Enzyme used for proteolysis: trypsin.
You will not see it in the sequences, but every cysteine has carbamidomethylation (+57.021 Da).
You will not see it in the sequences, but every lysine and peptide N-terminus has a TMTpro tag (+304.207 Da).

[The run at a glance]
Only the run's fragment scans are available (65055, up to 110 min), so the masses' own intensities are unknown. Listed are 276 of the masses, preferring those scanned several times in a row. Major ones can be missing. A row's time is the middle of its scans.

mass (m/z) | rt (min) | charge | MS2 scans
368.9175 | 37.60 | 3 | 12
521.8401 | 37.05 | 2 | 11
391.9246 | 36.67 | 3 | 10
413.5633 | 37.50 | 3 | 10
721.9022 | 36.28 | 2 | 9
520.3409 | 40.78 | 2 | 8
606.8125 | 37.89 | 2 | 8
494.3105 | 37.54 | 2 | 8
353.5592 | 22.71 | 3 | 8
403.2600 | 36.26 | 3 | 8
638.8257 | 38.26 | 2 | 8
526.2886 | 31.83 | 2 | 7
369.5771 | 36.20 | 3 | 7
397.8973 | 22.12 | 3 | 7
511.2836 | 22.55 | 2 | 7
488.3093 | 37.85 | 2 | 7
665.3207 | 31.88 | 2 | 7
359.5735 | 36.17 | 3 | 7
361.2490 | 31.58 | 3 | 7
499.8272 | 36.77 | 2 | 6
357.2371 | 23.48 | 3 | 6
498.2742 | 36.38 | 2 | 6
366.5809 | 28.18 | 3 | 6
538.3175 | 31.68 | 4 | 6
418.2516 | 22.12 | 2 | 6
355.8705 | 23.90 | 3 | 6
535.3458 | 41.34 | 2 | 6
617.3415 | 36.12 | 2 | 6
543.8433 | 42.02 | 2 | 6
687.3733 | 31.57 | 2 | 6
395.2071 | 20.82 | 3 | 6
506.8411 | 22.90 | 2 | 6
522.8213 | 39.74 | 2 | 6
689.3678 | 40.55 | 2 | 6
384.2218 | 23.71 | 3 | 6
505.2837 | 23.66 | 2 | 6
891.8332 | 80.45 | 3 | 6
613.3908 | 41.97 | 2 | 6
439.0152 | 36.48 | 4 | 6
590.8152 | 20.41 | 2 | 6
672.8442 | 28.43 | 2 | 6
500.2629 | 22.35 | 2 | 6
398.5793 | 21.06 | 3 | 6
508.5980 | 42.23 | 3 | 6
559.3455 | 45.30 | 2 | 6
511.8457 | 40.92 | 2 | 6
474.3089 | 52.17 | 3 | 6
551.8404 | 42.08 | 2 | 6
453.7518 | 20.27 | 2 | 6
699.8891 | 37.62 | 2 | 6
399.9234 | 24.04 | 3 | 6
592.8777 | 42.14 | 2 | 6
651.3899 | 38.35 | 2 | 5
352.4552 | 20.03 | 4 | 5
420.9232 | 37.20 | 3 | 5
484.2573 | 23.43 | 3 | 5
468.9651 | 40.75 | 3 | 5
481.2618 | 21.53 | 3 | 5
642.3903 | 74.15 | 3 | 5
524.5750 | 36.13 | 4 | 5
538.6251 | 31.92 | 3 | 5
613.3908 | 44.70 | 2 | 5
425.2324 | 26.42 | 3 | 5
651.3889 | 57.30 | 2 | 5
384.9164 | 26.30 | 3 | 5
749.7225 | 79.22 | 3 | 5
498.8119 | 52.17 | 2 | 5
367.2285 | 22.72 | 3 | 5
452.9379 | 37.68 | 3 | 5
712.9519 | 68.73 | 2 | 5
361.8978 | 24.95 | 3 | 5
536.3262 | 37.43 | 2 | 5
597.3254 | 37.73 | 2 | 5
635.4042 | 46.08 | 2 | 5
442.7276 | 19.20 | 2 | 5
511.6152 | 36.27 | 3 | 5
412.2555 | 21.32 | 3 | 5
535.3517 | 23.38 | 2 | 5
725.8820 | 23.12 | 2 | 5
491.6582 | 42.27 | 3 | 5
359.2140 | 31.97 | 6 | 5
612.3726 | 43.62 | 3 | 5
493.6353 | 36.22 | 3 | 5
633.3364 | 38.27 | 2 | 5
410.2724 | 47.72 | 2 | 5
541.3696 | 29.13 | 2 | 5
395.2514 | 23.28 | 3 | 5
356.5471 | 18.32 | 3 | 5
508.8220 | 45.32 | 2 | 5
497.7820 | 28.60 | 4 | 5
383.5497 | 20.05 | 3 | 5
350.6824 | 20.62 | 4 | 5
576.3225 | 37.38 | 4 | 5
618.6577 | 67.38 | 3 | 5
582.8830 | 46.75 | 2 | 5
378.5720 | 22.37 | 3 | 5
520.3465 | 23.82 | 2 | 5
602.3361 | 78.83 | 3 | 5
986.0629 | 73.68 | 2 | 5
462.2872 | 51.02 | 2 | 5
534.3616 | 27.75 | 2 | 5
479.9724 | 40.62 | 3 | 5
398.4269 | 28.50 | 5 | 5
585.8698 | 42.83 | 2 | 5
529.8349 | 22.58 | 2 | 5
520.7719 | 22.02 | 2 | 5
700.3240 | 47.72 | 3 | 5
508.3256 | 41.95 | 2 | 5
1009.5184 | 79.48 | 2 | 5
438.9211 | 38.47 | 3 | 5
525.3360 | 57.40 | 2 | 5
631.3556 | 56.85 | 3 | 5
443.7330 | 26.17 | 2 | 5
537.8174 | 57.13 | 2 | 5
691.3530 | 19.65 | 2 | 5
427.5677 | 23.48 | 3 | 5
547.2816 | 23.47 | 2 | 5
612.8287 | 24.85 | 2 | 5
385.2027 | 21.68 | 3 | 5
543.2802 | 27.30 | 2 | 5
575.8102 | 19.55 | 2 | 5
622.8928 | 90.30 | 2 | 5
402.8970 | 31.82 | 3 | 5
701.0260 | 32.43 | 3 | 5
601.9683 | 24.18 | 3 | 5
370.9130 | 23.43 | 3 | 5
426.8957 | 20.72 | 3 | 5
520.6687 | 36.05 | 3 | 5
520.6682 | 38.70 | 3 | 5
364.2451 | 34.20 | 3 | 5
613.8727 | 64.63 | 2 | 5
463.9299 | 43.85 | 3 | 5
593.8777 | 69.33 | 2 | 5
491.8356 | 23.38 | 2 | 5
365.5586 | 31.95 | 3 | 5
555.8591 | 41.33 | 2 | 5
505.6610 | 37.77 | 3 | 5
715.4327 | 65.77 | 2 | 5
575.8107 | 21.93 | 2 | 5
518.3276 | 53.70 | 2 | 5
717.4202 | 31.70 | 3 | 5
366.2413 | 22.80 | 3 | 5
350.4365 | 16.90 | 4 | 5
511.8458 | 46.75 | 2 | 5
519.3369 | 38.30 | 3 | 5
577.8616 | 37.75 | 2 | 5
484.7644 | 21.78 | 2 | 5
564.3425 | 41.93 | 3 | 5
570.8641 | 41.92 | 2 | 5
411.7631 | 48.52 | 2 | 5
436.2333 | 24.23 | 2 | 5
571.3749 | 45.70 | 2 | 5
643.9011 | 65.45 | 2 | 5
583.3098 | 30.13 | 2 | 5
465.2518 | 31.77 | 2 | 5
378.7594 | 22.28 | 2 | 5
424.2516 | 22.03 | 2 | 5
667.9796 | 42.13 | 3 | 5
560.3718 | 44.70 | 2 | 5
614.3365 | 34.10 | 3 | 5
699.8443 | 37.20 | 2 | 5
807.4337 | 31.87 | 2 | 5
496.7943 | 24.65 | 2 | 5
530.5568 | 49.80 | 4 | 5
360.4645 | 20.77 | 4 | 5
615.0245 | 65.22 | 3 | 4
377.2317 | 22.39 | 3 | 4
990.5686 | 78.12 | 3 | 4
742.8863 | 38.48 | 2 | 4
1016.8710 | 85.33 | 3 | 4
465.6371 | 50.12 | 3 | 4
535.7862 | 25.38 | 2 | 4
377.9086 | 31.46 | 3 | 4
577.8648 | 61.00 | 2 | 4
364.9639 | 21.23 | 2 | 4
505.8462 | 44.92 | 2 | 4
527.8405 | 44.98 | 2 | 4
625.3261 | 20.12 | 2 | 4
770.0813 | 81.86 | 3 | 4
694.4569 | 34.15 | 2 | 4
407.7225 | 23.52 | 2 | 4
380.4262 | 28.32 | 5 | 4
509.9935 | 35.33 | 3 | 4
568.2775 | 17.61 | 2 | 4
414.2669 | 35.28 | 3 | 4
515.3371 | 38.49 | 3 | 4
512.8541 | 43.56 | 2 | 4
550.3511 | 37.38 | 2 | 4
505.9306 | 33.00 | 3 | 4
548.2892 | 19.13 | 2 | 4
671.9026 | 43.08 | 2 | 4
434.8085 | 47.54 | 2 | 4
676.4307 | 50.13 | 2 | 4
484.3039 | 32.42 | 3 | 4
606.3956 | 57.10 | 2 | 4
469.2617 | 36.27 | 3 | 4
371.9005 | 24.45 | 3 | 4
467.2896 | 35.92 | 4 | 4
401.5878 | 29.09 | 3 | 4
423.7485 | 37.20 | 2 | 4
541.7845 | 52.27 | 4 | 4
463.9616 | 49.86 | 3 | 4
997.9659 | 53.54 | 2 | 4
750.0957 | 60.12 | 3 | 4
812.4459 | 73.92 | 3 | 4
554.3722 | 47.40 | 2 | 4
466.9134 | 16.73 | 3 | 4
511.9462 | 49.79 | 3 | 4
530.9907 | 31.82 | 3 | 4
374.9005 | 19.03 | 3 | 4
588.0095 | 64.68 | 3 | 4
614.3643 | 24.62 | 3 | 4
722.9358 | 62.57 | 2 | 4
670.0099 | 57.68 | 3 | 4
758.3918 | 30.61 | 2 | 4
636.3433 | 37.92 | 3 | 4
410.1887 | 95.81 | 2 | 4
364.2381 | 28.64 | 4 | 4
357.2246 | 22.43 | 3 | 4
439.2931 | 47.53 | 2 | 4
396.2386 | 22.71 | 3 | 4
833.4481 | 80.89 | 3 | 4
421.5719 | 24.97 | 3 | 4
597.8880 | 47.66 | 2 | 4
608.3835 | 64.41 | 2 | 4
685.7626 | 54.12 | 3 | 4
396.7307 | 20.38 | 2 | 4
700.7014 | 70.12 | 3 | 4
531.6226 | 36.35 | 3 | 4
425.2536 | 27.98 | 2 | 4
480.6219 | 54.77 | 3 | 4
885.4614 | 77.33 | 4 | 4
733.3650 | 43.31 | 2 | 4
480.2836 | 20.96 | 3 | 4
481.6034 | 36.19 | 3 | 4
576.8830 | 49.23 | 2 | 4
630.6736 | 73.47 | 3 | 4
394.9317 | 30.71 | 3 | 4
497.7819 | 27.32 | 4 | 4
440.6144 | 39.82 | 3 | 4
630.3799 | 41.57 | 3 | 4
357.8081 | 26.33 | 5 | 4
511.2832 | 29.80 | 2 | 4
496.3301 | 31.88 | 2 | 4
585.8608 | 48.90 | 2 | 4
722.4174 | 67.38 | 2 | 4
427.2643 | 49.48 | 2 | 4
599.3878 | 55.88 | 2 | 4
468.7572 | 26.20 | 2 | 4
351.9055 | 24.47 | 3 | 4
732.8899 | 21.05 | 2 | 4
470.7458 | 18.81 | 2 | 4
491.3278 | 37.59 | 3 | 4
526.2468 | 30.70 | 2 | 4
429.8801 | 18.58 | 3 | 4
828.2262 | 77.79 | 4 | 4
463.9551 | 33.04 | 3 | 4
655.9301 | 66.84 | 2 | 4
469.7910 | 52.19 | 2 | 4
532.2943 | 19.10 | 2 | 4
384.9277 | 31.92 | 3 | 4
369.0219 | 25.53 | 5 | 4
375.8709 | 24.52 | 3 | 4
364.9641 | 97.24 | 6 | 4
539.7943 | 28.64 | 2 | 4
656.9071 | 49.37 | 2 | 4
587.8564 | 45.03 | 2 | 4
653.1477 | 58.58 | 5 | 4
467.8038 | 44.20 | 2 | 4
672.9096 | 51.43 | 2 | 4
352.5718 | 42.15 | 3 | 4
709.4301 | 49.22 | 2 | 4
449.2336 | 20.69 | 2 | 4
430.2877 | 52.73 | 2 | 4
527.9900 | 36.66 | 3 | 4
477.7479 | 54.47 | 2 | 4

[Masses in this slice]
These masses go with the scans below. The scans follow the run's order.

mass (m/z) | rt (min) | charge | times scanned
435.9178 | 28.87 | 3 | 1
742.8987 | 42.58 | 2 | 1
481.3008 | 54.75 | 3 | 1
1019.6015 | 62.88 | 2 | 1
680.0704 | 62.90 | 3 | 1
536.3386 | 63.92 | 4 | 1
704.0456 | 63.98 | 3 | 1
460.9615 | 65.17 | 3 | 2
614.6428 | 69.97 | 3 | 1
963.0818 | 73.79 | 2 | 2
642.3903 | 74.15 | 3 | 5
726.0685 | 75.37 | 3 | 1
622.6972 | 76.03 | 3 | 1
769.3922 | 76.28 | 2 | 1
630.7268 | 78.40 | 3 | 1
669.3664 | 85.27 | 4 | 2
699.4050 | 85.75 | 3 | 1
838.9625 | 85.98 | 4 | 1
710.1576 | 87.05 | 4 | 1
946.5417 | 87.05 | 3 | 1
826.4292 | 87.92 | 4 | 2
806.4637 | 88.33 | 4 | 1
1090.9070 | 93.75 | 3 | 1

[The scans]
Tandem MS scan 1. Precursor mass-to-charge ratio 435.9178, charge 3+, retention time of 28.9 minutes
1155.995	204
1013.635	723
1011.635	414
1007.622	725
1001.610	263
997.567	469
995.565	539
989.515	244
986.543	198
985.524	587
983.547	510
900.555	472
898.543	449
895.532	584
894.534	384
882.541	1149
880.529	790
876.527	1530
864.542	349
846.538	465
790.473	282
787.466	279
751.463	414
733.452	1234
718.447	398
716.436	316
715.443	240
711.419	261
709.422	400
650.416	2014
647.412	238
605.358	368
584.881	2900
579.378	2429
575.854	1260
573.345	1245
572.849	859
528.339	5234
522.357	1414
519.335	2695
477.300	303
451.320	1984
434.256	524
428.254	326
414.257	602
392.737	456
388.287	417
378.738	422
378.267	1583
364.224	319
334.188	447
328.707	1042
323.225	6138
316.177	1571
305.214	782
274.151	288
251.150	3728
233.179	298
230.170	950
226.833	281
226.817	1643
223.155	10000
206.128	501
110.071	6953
Putative peptide: no reliable match

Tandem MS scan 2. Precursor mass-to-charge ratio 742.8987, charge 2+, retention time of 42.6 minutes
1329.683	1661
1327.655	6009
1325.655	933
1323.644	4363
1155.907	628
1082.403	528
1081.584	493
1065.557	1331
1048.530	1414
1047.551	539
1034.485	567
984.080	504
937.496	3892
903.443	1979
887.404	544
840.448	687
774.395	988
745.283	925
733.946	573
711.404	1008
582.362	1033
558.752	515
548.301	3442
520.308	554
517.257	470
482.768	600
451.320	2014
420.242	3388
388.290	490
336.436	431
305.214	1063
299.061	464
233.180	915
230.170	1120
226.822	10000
Putative peptide: DQPEEMK 99%
Ions assigned:
mz,ion
451.320,y1
582.362,y2
711.404,y3
840.448,y4
937.496,y5
1065.557,y6
420.242,b1
548.301,b2
774.395,b4
903.443,b5
1034.485,b6
1047.551,y6-H2O
1048.530,y6-NH3
520.308,a2
305.214,whole tag

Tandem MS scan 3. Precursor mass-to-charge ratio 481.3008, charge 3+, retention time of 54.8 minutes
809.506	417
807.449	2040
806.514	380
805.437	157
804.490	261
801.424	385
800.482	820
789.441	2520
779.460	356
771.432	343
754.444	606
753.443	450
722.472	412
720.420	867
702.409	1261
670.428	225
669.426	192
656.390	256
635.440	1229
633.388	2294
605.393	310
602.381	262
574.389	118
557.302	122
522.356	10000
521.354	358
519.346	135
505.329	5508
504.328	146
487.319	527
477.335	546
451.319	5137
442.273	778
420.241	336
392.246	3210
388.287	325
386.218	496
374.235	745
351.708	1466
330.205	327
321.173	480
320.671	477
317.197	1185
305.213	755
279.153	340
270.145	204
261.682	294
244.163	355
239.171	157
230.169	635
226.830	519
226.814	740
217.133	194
Putative peptide: SLQSSLAK 99%
Ions assigned:
mz,ion
451.319,y1
522.356,y2
261.682,y2++
635.440,y3
722.472,y4
809.506,y5
392.246,b1
505.329,b2
633.388,b3
720.420,b4
807.449,b5
487.319,b2-H2O
702.409,b4-H2O
789.441,b5-H2O
477.335,a2
605.393,a3
779.460,a5
305.213,whole tag

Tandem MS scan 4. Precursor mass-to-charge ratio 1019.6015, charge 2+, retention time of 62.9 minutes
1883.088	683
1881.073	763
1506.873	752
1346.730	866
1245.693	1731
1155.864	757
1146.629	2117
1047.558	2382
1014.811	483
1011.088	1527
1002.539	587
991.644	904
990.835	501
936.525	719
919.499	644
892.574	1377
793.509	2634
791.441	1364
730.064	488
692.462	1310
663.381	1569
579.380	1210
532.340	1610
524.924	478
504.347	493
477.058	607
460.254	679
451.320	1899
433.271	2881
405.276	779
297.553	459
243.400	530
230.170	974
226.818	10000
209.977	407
Putative peptide: QVMQQQVVTLQK 99%
Ions assigned:
mz,ion
451.320,y1
579.380,y2
692.462,y3
793.509,y4
892.574,y5
991.644,y6
1506.873,y10
433.271,b1
532.340,b2
663.381,b3
791.441,b4
919.499,b5
1047.558,b6
1146.629,b7
1245.693,b8
1346.730,b9
405.276,a1
504.347,a2
1011.088,parent-NH3++

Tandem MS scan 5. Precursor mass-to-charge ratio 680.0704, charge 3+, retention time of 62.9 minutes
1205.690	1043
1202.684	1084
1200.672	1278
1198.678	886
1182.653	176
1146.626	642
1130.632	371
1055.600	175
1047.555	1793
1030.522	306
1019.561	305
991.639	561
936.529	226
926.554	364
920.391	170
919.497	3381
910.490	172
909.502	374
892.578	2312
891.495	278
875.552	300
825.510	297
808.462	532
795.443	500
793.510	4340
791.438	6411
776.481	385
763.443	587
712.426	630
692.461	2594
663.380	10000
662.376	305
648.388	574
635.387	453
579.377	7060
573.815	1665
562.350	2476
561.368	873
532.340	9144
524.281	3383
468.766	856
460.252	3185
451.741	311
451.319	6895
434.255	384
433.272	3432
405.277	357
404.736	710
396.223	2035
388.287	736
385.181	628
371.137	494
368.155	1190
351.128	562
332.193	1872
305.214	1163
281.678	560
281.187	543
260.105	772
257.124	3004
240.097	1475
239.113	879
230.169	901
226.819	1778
The same neutral mass as scan 4, in a different charge state and at about the same time. Shared peaks include scan 4's b6, b7, y1, y2, y3, y4, y5 and y6.
Putative peptide: QVMQQQVVTLQK 99%
Ions assigned:
mz,ion
451.319,y1
579.377,y2
692.461,y3
793.510,y4
892.578,y5
991.639,y6
433.272,b1
532.340,b2
663.380,b3
791.438,b4
919.497,b5
1047.555,b6
1146.626,b7
561.368,y2-H2O
562.350,y2-NH3
281.678,y2-NH3++
776.481,y4-NH3
875.552,y5-NH3
1030.522,b6-NH3
405.277,a1
635.387,a3
763.443,a4
1019.561,a6
257.124,int. QQ
260.105,int. MQ
385.181,int. QQQ
305.214,whole tag

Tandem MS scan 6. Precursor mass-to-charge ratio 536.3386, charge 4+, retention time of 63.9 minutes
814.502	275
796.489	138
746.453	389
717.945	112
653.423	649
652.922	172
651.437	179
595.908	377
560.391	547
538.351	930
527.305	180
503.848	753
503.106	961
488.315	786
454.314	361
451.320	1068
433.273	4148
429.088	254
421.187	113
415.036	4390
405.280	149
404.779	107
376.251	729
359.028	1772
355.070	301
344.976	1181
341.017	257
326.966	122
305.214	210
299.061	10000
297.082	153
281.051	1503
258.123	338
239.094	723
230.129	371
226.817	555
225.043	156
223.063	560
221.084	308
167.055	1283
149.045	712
Putative peptide: KAVVLADEGISK 90%
Ions assigned:
mz,ion
451.320,y1
538.351,y2
651.437,y3
404.779,b2++
454.314,b3++
503.848,b4++
560.391,b5++
595.908,b6++
653.423,b7++
717.945,b8++
746.453,b9++
305.214,whole tag

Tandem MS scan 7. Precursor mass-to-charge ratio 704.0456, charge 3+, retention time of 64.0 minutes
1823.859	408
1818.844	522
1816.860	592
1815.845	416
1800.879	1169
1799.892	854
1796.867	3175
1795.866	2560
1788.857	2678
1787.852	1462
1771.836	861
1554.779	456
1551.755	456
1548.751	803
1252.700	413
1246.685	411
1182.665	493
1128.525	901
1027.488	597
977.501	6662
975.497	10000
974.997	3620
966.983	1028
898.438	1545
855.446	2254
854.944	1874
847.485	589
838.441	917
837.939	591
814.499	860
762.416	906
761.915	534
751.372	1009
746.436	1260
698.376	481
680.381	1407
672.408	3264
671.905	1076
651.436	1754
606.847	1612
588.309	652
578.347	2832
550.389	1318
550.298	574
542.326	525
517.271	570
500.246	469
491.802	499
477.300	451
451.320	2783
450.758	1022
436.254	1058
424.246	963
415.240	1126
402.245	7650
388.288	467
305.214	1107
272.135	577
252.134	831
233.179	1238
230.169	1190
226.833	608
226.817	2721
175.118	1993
Putative peptide: MNKTEFYADLNR 99%
Ions assigned:
mz,ion
175.118,y1
402.245,y3
517.271,y4
588.309,y5
751.372,y6
898.438,y7
1027.488,y8
1128.525,y9
837.939,y11++
436.254,b1
550.298,b2
491.802,b3++
542.326,b4++
606.847,b5++
680.381,b6++
761.915,b7++
854.944,b9++
272.135,y2-NH3
500.246,y4-NH3
698.376,parent-NH3+++
305.214,whole tag
762.416,b7++ isotope
838.441,y11++ isotope
855.446,b9++ isotope

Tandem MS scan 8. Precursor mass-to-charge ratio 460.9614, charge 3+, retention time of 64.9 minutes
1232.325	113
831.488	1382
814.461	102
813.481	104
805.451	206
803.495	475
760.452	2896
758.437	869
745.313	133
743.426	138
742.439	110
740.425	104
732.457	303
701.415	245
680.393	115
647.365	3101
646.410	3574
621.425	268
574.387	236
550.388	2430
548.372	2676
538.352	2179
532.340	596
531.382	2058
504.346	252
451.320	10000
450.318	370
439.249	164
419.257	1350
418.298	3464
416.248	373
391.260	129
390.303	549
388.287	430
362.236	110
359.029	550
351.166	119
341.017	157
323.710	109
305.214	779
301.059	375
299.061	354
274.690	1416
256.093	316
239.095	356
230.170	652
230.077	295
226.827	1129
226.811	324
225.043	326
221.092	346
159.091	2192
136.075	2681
Putative peptide: LLDNAVK 99%
Ions assigned:
mz,ion
451.320,y1
550.388,y2
621.425,y3
418.298,b1
531.382,b2
646.410,b3
760.452,b4
831.488,b5
742.439,b4-H2O
743.426,b4-NH3
813.481,b5-H2O
814.461,b5-NH3
390.303,a1
732.457,a4
803.495,a5
230.077,int. DN
305.214,whole tag

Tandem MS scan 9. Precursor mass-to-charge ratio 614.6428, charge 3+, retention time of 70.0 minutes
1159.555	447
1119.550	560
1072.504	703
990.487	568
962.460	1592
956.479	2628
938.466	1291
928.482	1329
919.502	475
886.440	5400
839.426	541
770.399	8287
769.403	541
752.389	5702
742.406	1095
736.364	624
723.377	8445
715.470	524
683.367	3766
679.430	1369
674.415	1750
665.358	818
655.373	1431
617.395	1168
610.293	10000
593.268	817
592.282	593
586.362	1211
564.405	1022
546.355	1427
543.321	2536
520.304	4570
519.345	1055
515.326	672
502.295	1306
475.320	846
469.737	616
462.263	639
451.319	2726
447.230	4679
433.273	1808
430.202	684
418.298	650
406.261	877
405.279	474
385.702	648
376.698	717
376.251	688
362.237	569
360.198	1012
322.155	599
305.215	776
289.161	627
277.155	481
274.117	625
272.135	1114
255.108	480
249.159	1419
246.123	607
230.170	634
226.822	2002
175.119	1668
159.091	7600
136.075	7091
Putative peptide: GASYSWYLYSANR 99%
Ions assigned:
mz,ion
175.119,y1
289.161,y2
360.198,y3
447.230,y4
610.293,y5
723.377,y6
886.440,y7
1159.555,y9
362.237,b1
433.273,b2
520.304,b3
683.367,b4
770.399,b5
956.479,b6
1119.550,b7
272.135,y2-NH3
430.202,y4-NH3
592.282,y5-H2O
593.268,y5-NH3
502.295,b3-H2O
665.358,b4-H2O
752.389,b5-H2O
938.466,b6-H2O
405.279,a2
655.373,a4
742.406,a5
928.482,a6
246.123,int. SW-CO
249.159,int. YL-CO
274.117,int. SW
277.155,int. YL
136.075,imm(Y)
159.091,imm(W)
305.215,whole tag
Likely interfering peptide: AVAAGMNPM[Oxidation]DLK [z=3] - y1 451.319, b2 475.320, b3 546.355, y2 564.405, b4 617.395, b5 674.415, y3 679.430, b7 919.502

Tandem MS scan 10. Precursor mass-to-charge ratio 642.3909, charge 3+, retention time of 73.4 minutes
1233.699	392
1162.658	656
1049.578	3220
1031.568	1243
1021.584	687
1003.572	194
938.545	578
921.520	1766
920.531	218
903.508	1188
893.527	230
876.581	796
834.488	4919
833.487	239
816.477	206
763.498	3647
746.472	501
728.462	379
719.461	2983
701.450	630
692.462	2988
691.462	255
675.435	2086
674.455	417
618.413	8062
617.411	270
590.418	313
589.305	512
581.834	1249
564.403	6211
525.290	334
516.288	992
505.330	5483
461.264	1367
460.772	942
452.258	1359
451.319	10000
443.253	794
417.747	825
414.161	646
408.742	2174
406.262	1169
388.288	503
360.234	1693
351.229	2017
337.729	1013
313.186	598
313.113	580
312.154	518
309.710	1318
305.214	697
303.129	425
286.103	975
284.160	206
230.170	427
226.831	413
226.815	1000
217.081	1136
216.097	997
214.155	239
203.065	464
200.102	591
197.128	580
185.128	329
Putative peptide: TVLTDSQLAQLK 99%
Ions assigned:
mz,ion
451.319,y1
564.403,y2
692.462,y3
763.498,y4
876.581,y5
406.262,b1
505.330,b2
618.413,b3
719.461,b4
834.488,b5
921.520,b6
1049.578,b7
1162.658,b8
1233.699,b9
674.455,y3-H2O
675.435,y3-NH3
746.472,y4-NH3
701.450,b4-H2O
816.477,b5-H2O
903.508,b6-H2O
1031.568,b7-H2O
590.418,a3
691.462,a4
893.527,a6
1021.584,a7
185.128,int. LA
200.102,int. AQ
203.065,int. DS
216.097,int. SQ
217.081,int. TD
313.186,int. QLA
305.214,whole tag

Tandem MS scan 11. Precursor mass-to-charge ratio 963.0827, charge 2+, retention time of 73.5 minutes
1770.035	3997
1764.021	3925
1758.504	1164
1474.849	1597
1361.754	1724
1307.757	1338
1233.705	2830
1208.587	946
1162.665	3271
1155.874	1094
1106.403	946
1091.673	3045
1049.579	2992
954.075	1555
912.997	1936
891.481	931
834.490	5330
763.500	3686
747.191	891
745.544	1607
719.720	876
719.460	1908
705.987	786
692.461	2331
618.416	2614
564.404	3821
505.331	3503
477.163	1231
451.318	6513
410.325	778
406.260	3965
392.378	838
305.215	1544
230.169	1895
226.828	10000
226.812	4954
The same neutral mass as scan 10, at another charge and at about the same time. Shared peaks include that scan's b5, b7, b8, b9, y1, y2, y3 and y4.
Putative peptide: TVLTDSQLAQLK 99%
Ions assigned:
mz,ion
451.318,y1
564.404,y2
692.461,y3
763.500,y4
1091.673,y7
1307.757,y9
406.260,b1
505.331,b2
618.416,b3
719.460,b4
834.490,b5
1049.579,b7
1162.665,b8
1233.705,b9
1361.754,b10
1474.849,b11
954.075,parent-H2O++
305.215,whole tag

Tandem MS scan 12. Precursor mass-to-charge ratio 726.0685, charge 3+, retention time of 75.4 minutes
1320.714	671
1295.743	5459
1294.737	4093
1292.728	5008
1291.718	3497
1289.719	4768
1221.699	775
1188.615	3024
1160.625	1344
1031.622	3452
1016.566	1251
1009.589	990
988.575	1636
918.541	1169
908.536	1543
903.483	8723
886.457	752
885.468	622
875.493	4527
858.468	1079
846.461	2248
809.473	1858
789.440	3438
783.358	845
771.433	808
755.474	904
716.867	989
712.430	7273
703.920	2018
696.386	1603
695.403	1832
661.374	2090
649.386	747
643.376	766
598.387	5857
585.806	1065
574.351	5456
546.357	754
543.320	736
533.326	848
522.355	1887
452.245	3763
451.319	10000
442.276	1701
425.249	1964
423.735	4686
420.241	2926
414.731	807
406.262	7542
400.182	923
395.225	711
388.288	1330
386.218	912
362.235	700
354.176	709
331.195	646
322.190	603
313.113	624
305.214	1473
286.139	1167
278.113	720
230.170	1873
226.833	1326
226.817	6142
Putative peptide: TPASQGGIGDLYNFK 99%
Ions assigned:
mz,ion
451.319,y1
598.387,y2
712.430,y3
875.493,y4
988.575,y5
1160.625,y7
406.262,b1
574.351,b3
789.440,b5
846.461,b6
903.483,b7
1016.566,b8
1188.615,b10
695.403,y3-NH3
858.468,y4-NH3
643.376,b4-H2O
771.433,b5-H2O
885.468,b7-H2O
886.457,b7-NH3
546.357,a3
278.113,int. YN
286.139,int. IGD
305.214,whole tag

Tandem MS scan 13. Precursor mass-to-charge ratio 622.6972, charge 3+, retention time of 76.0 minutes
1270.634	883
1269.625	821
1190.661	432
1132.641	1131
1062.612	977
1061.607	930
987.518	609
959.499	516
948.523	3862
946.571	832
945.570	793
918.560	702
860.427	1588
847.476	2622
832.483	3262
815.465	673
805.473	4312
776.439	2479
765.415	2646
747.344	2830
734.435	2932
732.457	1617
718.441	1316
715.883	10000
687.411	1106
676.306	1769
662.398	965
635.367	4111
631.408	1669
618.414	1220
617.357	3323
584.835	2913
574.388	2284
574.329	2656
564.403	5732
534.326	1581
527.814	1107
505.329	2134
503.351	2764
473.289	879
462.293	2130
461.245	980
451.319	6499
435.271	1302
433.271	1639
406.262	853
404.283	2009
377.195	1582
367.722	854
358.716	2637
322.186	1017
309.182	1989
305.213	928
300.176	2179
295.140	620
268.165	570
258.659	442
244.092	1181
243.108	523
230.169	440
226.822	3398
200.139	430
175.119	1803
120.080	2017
Putative peptide: QTTVALTANQVLFR 99%
Ions assigned:
mz,ion
175.119,y1
322.186,y2
435.271,y3
662.398,y5
776.439,y6
847.476,y7
948.523,y8
1061.607,y9
1132.641,y10
433.271,b1
635.367,b3
734.435,b4
805.473,b5
918.560,b6
617.357,b3-H2O
120.080,imm(F)
305.213,whole tag
1062.612,y9 isotope
Likely interfering peptide: KGEMNFDVVIASPDAMR [z=4] - y3 377.195, y6 676.306, y7 747.344, y8 860.427, y9 959.499

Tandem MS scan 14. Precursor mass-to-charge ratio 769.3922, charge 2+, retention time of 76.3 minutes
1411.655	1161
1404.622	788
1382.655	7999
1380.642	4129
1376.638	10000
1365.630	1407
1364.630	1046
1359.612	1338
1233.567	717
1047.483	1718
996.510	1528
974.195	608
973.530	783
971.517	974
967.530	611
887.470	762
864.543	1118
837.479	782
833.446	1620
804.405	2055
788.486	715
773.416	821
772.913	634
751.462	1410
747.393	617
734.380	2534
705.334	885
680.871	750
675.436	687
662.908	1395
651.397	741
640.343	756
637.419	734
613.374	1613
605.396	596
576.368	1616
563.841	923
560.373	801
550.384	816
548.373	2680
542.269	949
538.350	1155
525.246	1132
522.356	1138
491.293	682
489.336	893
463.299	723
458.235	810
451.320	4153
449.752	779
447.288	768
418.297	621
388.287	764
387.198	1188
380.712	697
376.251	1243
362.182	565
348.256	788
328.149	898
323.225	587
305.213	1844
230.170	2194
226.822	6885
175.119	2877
Putative peptide: WNEVYYGFR 99%
Ions assigned:
mz,ion
175.119,y1
542.269,y4
705.334,y5
804.405,y6
1047.483,y8
491.293,b1
734.380,b3
833.446,b4
996.510,b5
362.182,y3-NH3
525.246,y4-NH3
463.299,a1
305.213,whole tag

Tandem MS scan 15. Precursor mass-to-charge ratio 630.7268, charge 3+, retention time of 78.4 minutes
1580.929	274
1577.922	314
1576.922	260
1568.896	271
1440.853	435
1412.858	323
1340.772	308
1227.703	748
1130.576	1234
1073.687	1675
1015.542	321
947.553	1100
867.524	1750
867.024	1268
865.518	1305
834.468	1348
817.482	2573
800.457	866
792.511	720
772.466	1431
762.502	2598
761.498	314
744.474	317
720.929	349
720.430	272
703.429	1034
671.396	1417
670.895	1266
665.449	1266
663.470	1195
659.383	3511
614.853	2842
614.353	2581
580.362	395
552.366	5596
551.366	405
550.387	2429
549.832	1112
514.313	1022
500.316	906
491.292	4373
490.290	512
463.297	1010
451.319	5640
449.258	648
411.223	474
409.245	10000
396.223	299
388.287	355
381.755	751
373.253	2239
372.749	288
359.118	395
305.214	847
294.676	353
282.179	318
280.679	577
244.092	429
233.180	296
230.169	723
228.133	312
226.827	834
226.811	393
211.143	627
Putative peptide: RLQDPLAELVK 99%
Ions assigned:
mz,ion
451.319,y1
550.387,y2
663.470,y3
792.511,y4
1073.687,y7
817.482,b4
409.245,b4++
514.313,b6++
549.832,b7++
1227.703,b8
614.353,b8++
1340.772,b9
670.895,b9++
720.430,b10++
800.457,b4-NH3
449.258,b5-NH3++
211.143,int. PL
244.092,int. QD
282.179,int. PLA
411.223,int. PLAE
305.214,whole tag
614.853,b8++ isotope
671.396,b9++ isotope
720.929,b10++ isotope

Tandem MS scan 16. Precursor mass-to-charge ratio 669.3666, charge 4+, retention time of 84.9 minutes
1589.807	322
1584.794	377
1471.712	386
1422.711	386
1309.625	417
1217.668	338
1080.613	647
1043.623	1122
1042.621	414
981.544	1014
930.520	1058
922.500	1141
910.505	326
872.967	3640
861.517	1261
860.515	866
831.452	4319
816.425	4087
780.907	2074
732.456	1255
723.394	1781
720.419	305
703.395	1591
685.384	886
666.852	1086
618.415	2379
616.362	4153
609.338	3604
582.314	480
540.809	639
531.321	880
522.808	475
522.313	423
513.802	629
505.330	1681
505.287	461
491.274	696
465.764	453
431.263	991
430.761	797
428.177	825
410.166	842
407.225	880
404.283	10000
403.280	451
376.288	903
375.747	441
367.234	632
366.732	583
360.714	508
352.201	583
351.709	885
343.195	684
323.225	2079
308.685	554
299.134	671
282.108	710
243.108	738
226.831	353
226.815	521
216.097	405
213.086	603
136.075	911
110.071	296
Putative peptide: no reliable match

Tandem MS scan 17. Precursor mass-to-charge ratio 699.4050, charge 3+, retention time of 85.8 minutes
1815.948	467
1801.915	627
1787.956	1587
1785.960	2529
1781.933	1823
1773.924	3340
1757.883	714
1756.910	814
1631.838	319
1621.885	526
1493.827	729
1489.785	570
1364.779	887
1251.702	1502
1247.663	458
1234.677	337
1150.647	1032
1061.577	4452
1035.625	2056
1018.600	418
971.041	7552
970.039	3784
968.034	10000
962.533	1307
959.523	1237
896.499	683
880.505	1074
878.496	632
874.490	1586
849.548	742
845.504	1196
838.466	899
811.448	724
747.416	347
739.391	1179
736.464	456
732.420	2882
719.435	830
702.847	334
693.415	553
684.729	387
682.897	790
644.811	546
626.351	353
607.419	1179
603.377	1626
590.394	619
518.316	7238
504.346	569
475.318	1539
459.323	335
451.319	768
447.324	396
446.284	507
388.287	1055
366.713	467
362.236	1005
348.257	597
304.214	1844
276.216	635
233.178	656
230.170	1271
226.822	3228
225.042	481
Putative peptide: GLQEITDWIEKR 99%
Ions assigned:
mz,ion
607.419,y2
304.214,y2++
736.464,y3
849.548,y4
1035.625,y5
518.316,y5++
1150.647,y6
1251.702,y7
626.351,y7++
1364.779,y8
682.897,y8++
1493.827,y9
747.416,y9++
1621.885,y10
811.448,y10++
362.236,b1
475.318,b2
603.377,b3
732.420,b4
845.504,b5
1061.577,b7
1247.663,b8
1489.785,b10
590.394,y2-NH3
719.435,y3-NH3
1018.600,y5-NH3
1234.677,y7-NH3
447.324,a2

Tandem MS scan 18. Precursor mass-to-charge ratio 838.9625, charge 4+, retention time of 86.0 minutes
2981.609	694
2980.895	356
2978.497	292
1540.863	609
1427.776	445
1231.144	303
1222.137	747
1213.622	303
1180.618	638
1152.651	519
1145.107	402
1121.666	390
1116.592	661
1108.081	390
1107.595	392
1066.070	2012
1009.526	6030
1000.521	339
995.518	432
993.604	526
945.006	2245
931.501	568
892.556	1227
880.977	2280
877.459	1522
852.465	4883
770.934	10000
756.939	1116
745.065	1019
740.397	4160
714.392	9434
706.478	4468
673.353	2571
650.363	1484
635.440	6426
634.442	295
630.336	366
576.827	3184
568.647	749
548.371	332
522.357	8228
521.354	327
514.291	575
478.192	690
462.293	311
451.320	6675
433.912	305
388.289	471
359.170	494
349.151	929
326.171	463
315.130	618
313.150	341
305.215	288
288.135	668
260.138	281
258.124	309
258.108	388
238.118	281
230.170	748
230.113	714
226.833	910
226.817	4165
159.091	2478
Putative peptide: KGENDFQIYGQEITGATWALAK 99%
Ions assigned:
mz,ion
451.320,y1
522.357,y2
635.440,y3
706.478,y4
892.556,y5
993.604,y6
1121.666,y8
462.293,b3++
1152.651,b5
576.827,b5++
650.363,b6++
1427.776,b7
714.392,b7++
1540.863,b8
770.934,b8++
852.465,b9++
880.977,b10++
945.006,b11++
1009.526,b12++
1066.070,b13++
1116.592,b14++
1145.107,b15++
1180.618,b16++
1231.144,b17++
1000.521,b12-H2O++
1107.595,b14-H2O++
1108.081,b14-NH3++
1222.137,b17-H2O++
230.113,int. TGA
258.108,int. QE
258.124,int. WA
260.138,int. TW-CO
288.135,int. TW
315.130,int. GQE
349.151,int. YGQ
359.170,int. ATW
478.192,int. YGQE
159.091,imm(W)
305.215,whole tag

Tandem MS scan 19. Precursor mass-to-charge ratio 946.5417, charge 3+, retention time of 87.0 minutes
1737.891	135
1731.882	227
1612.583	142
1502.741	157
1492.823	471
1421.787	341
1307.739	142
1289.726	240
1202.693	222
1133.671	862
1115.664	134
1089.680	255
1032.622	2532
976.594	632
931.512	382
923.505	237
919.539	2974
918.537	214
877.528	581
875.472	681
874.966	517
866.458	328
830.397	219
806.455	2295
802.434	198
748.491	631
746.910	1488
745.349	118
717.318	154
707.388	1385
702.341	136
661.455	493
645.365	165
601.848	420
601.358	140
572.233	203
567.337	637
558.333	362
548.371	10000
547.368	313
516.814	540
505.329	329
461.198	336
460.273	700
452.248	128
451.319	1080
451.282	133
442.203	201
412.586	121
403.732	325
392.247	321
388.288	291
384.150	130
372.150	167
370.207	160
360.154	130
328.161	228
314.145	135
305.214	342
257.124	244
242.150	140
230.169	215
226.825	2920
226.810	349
Putative peptide: SISDVIITSSNAQQIVESIPK 99%
Ions assigned:
mz,ion
451.319,y1
548.371,y2
661.455,y3
748.491,y4
877.528,y5
976.594,y6
1089.680,y7
392.247,b1
505.329,b2
707.388,b4
806.455,b5
919.539,b6
1032.622,b7
1133.671,b8
1307.739,b10
1421.787,b11
1492.823,b12
1115.664,b8-H2O
1202.693,b9-H2O
1289.726,b10-H2O
242.150,int. QI
257.124,int. QQ
314.145,int. NAQ
328.161,int. AQQ
370.207,int. QQI
442.203,int. NAQQ
305.214,whole tag

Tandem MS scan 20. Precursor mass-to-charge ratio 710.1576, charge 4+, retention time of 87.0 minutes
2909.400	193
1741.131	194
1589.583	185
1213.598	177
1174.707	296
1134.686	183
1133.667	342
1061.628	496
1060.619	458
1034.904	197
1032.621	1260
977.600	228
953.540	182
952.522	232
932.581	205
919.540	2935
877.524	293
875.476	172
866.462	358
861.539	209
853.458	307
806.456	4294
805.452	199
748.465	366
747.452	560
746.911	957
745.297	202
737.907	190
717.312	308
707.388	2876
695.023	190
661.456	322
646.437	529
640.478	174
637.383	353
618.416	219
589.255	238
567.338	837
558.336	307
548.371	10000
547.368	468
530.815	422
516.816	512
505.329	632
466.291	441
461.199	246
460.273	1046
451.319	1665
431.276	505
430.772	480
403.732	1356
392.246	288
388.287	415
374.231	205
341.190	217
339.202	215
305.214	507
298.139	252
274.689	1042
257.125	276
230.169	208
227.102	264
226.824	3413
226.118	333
The same neutral mass as scan 19, in a different charge state and at about the same time. Recurring here: that scan's b5, b6, b7, b8, y1, y2, y3 and y5.
Putative peptide: SISDVIITSSNAQQIVESIPK 99%
Ions assigned:
mz,ion
451.319,y1
548.371,y2
274.689,y2++
661.456,y3
877.524,y5
392.246,b1
505.329,b2
707.388,b4
806.456,b5
919.540,b6
1032.621,b7
1133.667,b8
257.125,int. QQ
305.214,whole tag

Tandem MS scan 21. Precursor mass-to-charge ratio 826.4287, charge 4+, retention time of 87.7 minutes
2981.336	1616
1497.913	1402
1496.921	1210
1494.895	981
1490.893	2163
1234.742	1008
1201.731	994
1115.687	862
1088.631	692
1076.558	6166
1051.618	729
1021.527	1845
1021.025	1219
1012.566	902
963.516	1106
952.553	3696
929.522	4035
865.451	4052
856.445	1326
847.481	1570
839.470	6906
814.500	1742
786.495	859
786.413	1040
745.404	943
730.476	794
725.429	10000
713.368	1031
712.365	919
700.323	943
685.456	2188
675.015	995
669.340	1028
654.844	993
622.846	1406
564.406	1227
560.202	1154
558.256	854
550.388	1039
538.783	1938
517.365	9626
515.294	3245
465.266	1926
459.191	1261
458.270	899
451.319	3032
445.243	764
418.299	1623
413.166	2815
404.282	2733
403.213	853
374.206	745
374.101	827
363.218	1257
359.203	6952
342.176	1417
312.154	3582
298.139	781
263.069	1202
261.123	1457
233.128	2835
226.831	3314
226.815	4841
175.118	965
Putative peptide: VLPAEDM[Oxidation]PYLADGTPVDM[Oxidation]VLNPLGVPSR 99%
Ions assigned:
mz,ion
175.118,y1
359.203,y3
458.270,y4
515.294,y5
725.429,y7
363.218,y7++
839.470,y8
952.553,y9
1051.618,y10
404.282,b1
517.365,b2
685.456,b4
814.500,b5
929.522,b6
1076.558,b7
342.176,y3-NH3
1012.566,b7-CH4SO
233.128,int. PY-CO
261.123,int. PY
263.069,int. DM[Oxidation]
298.139,int. PAE
312.154,int. PVD
374.206,int. PYL
413.166,int. PAED
445.243,int. PYLA
459.191,int. PVDM[Oxidation]
558.256,int. PVDM[Oxidation]V
560.202,int. PAEDM[Oxidation]

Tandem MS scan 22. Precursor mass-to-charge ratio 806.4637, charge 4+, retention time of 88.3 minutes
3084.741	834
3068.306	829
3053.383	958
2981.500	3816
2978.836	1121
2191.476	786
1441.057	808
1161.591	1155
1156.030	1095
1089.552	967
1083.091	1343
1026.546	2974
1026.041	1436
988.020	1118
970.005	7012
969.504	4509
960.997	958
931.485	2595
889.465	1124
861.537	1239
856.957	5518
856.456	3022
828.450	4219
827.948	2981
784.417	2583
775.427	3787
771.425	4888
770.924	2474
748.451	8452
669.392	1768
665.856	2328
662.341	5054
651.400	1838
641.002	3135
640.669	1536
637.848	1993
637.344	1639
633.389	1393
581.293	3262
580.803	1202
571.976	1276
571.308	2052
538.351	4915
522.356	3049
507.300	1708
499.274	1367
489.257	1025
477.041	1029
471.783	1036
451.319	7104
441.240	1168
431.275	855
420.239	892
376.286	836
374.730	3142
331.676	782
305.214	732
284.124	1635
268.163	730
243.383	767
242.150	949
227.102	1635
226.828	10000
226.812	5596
Putative peptide: LGQEQHYLGPLNGPELLVVLPEAK 99%
Ions assigned:
mz,ion
451.319,y1
522.356,y2
651.400,y3
748.451,y4
374.730,y4++
861.537,y5
431.275,y5++
499.274,b6++
580.803,b7++
637.344,b8++
665.856,b9++
770.924,b11++
827.948,b12++
856.456,b13++
969.504,b15++
1026.041,b16++
633.389,y3-H2O
960.997,b15-NH3++
268.163,int. LGP
284.124,int. GPE
305.214,whole tag
637.848,b8++ isotope
828.450,b12++ isotope
856.957,b13++ isotope
970.005,b15++ isotope
1026.546,b16++ isotope
Likely interfering peptide: DANGINSNATSASLQLTQSIFDMSK [z=4] - y2 538.351, b4 662.341, y3 669.392, b5 775.427, y4 784.417, b6 889.465, y5 931.485

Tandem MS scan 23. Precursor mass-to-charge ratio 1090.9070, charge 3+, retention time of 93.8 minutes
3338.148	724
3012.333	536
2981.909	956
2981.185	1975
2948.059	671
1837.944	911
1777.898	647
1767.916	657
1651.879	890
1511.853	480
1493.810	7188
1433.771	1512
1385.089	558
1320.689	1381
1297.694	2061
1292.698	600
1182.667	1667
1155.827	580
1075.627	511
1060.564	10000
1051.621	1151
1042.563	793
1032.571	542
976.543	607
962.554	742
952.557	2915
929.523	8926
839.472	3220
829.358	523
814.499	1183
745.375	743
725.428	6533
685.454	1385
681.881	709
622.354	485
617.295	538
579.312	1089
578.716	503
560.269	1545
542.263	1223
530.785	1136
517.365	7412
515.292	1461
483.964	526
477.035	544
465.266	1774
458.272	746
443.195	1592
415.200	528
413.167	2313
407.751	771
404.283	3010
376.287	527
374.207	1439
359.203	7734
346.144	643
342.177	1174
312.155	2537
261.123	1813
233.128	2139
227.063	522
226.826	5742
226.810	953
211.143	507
Against scan 21, this peptide measures about 31.99 Da lighter. The peaks in common include that scan's b6, y3, y4, y5, y7, y8, y9 and y10.
Putative peptide: VLPAEDMPYLADGTPVDMVLNPLGVPSR 99%
Ions assigned:
mz,ion
359.203,y3
458.272,y4
515.292,y5
725.428,y7
839.472,y8
952.557,y9
1051.621,y10
1182.667,y11
1297.694,y12
1493.810,y14
1651.879,y16
1837.944,y18
404.283,b1
517.365,b2
685.454,b4
814.499,b5
929.523,b6
1060.564,b7
1320.689,b9
1433.771,b10
1777.898,b14
342.177,y3-NH3
1042.563,b7-H2O
376.287,a1
1032.571,a7
211.143,int. LP
233.128,int. PY-CO
261.123,int. PY
312.155,int. PVD
346.144,int. VDM
374.207,int. PYL
413.167,int. PAED
443.195,int. PVDM
542.263,int. PVDMV
560.269,int. PYLAD
617.295,int. PYLADG

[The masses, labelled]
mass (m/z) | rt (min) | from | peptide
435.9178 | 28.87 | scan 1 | unassigned
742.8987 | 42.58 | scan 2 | DQPEEMK
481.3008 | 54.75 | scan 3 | SLQSSLAK
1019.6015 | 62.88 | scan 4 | QVMQQQVVTLQK
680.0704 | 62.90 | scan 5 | QVMQQQVVTLQK
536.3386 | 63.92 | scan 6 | KAVVLADEGISK
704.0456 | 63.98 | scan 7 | MNKTEFYADLNR
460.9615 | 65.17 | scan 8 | LLDNAVK
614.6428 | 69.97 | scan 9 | GASYSWYLYSANR
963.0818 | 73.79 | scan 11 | TVLTDSQLAQLK
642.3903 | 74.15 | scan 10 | TVLTDSQLAQLK
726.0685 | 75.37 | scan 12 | TPASQGGIGDLYNFK
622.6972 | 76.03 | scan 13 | QTTVALTANQVLFR
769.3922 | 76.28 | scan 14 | WNEVYYGFR
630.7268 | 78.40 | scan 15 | RLQDPLAELVK
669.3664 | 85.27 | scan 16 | unassigned
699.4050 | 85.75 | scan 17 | GLQEITDWIEKR
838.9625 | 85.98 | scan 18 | KGENDFQIYGQEITGATWALAK
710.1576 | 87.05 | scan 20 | SISDVIITSSNAQQIVESIPK
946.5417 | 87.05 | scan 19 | SISDVIITSSNAQQIVESIPK
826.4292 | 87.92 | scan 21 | VLPAEDM[Oxidation]PYLADGTPVDM[Oxidation]VLNPLGVPSR
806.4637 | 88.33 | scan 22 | LGQEQHYLGPLNGPELLVVLPEAK
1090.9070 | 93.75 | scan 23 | VLPAEDMPYLADGTPVDMVLNPLGVPSR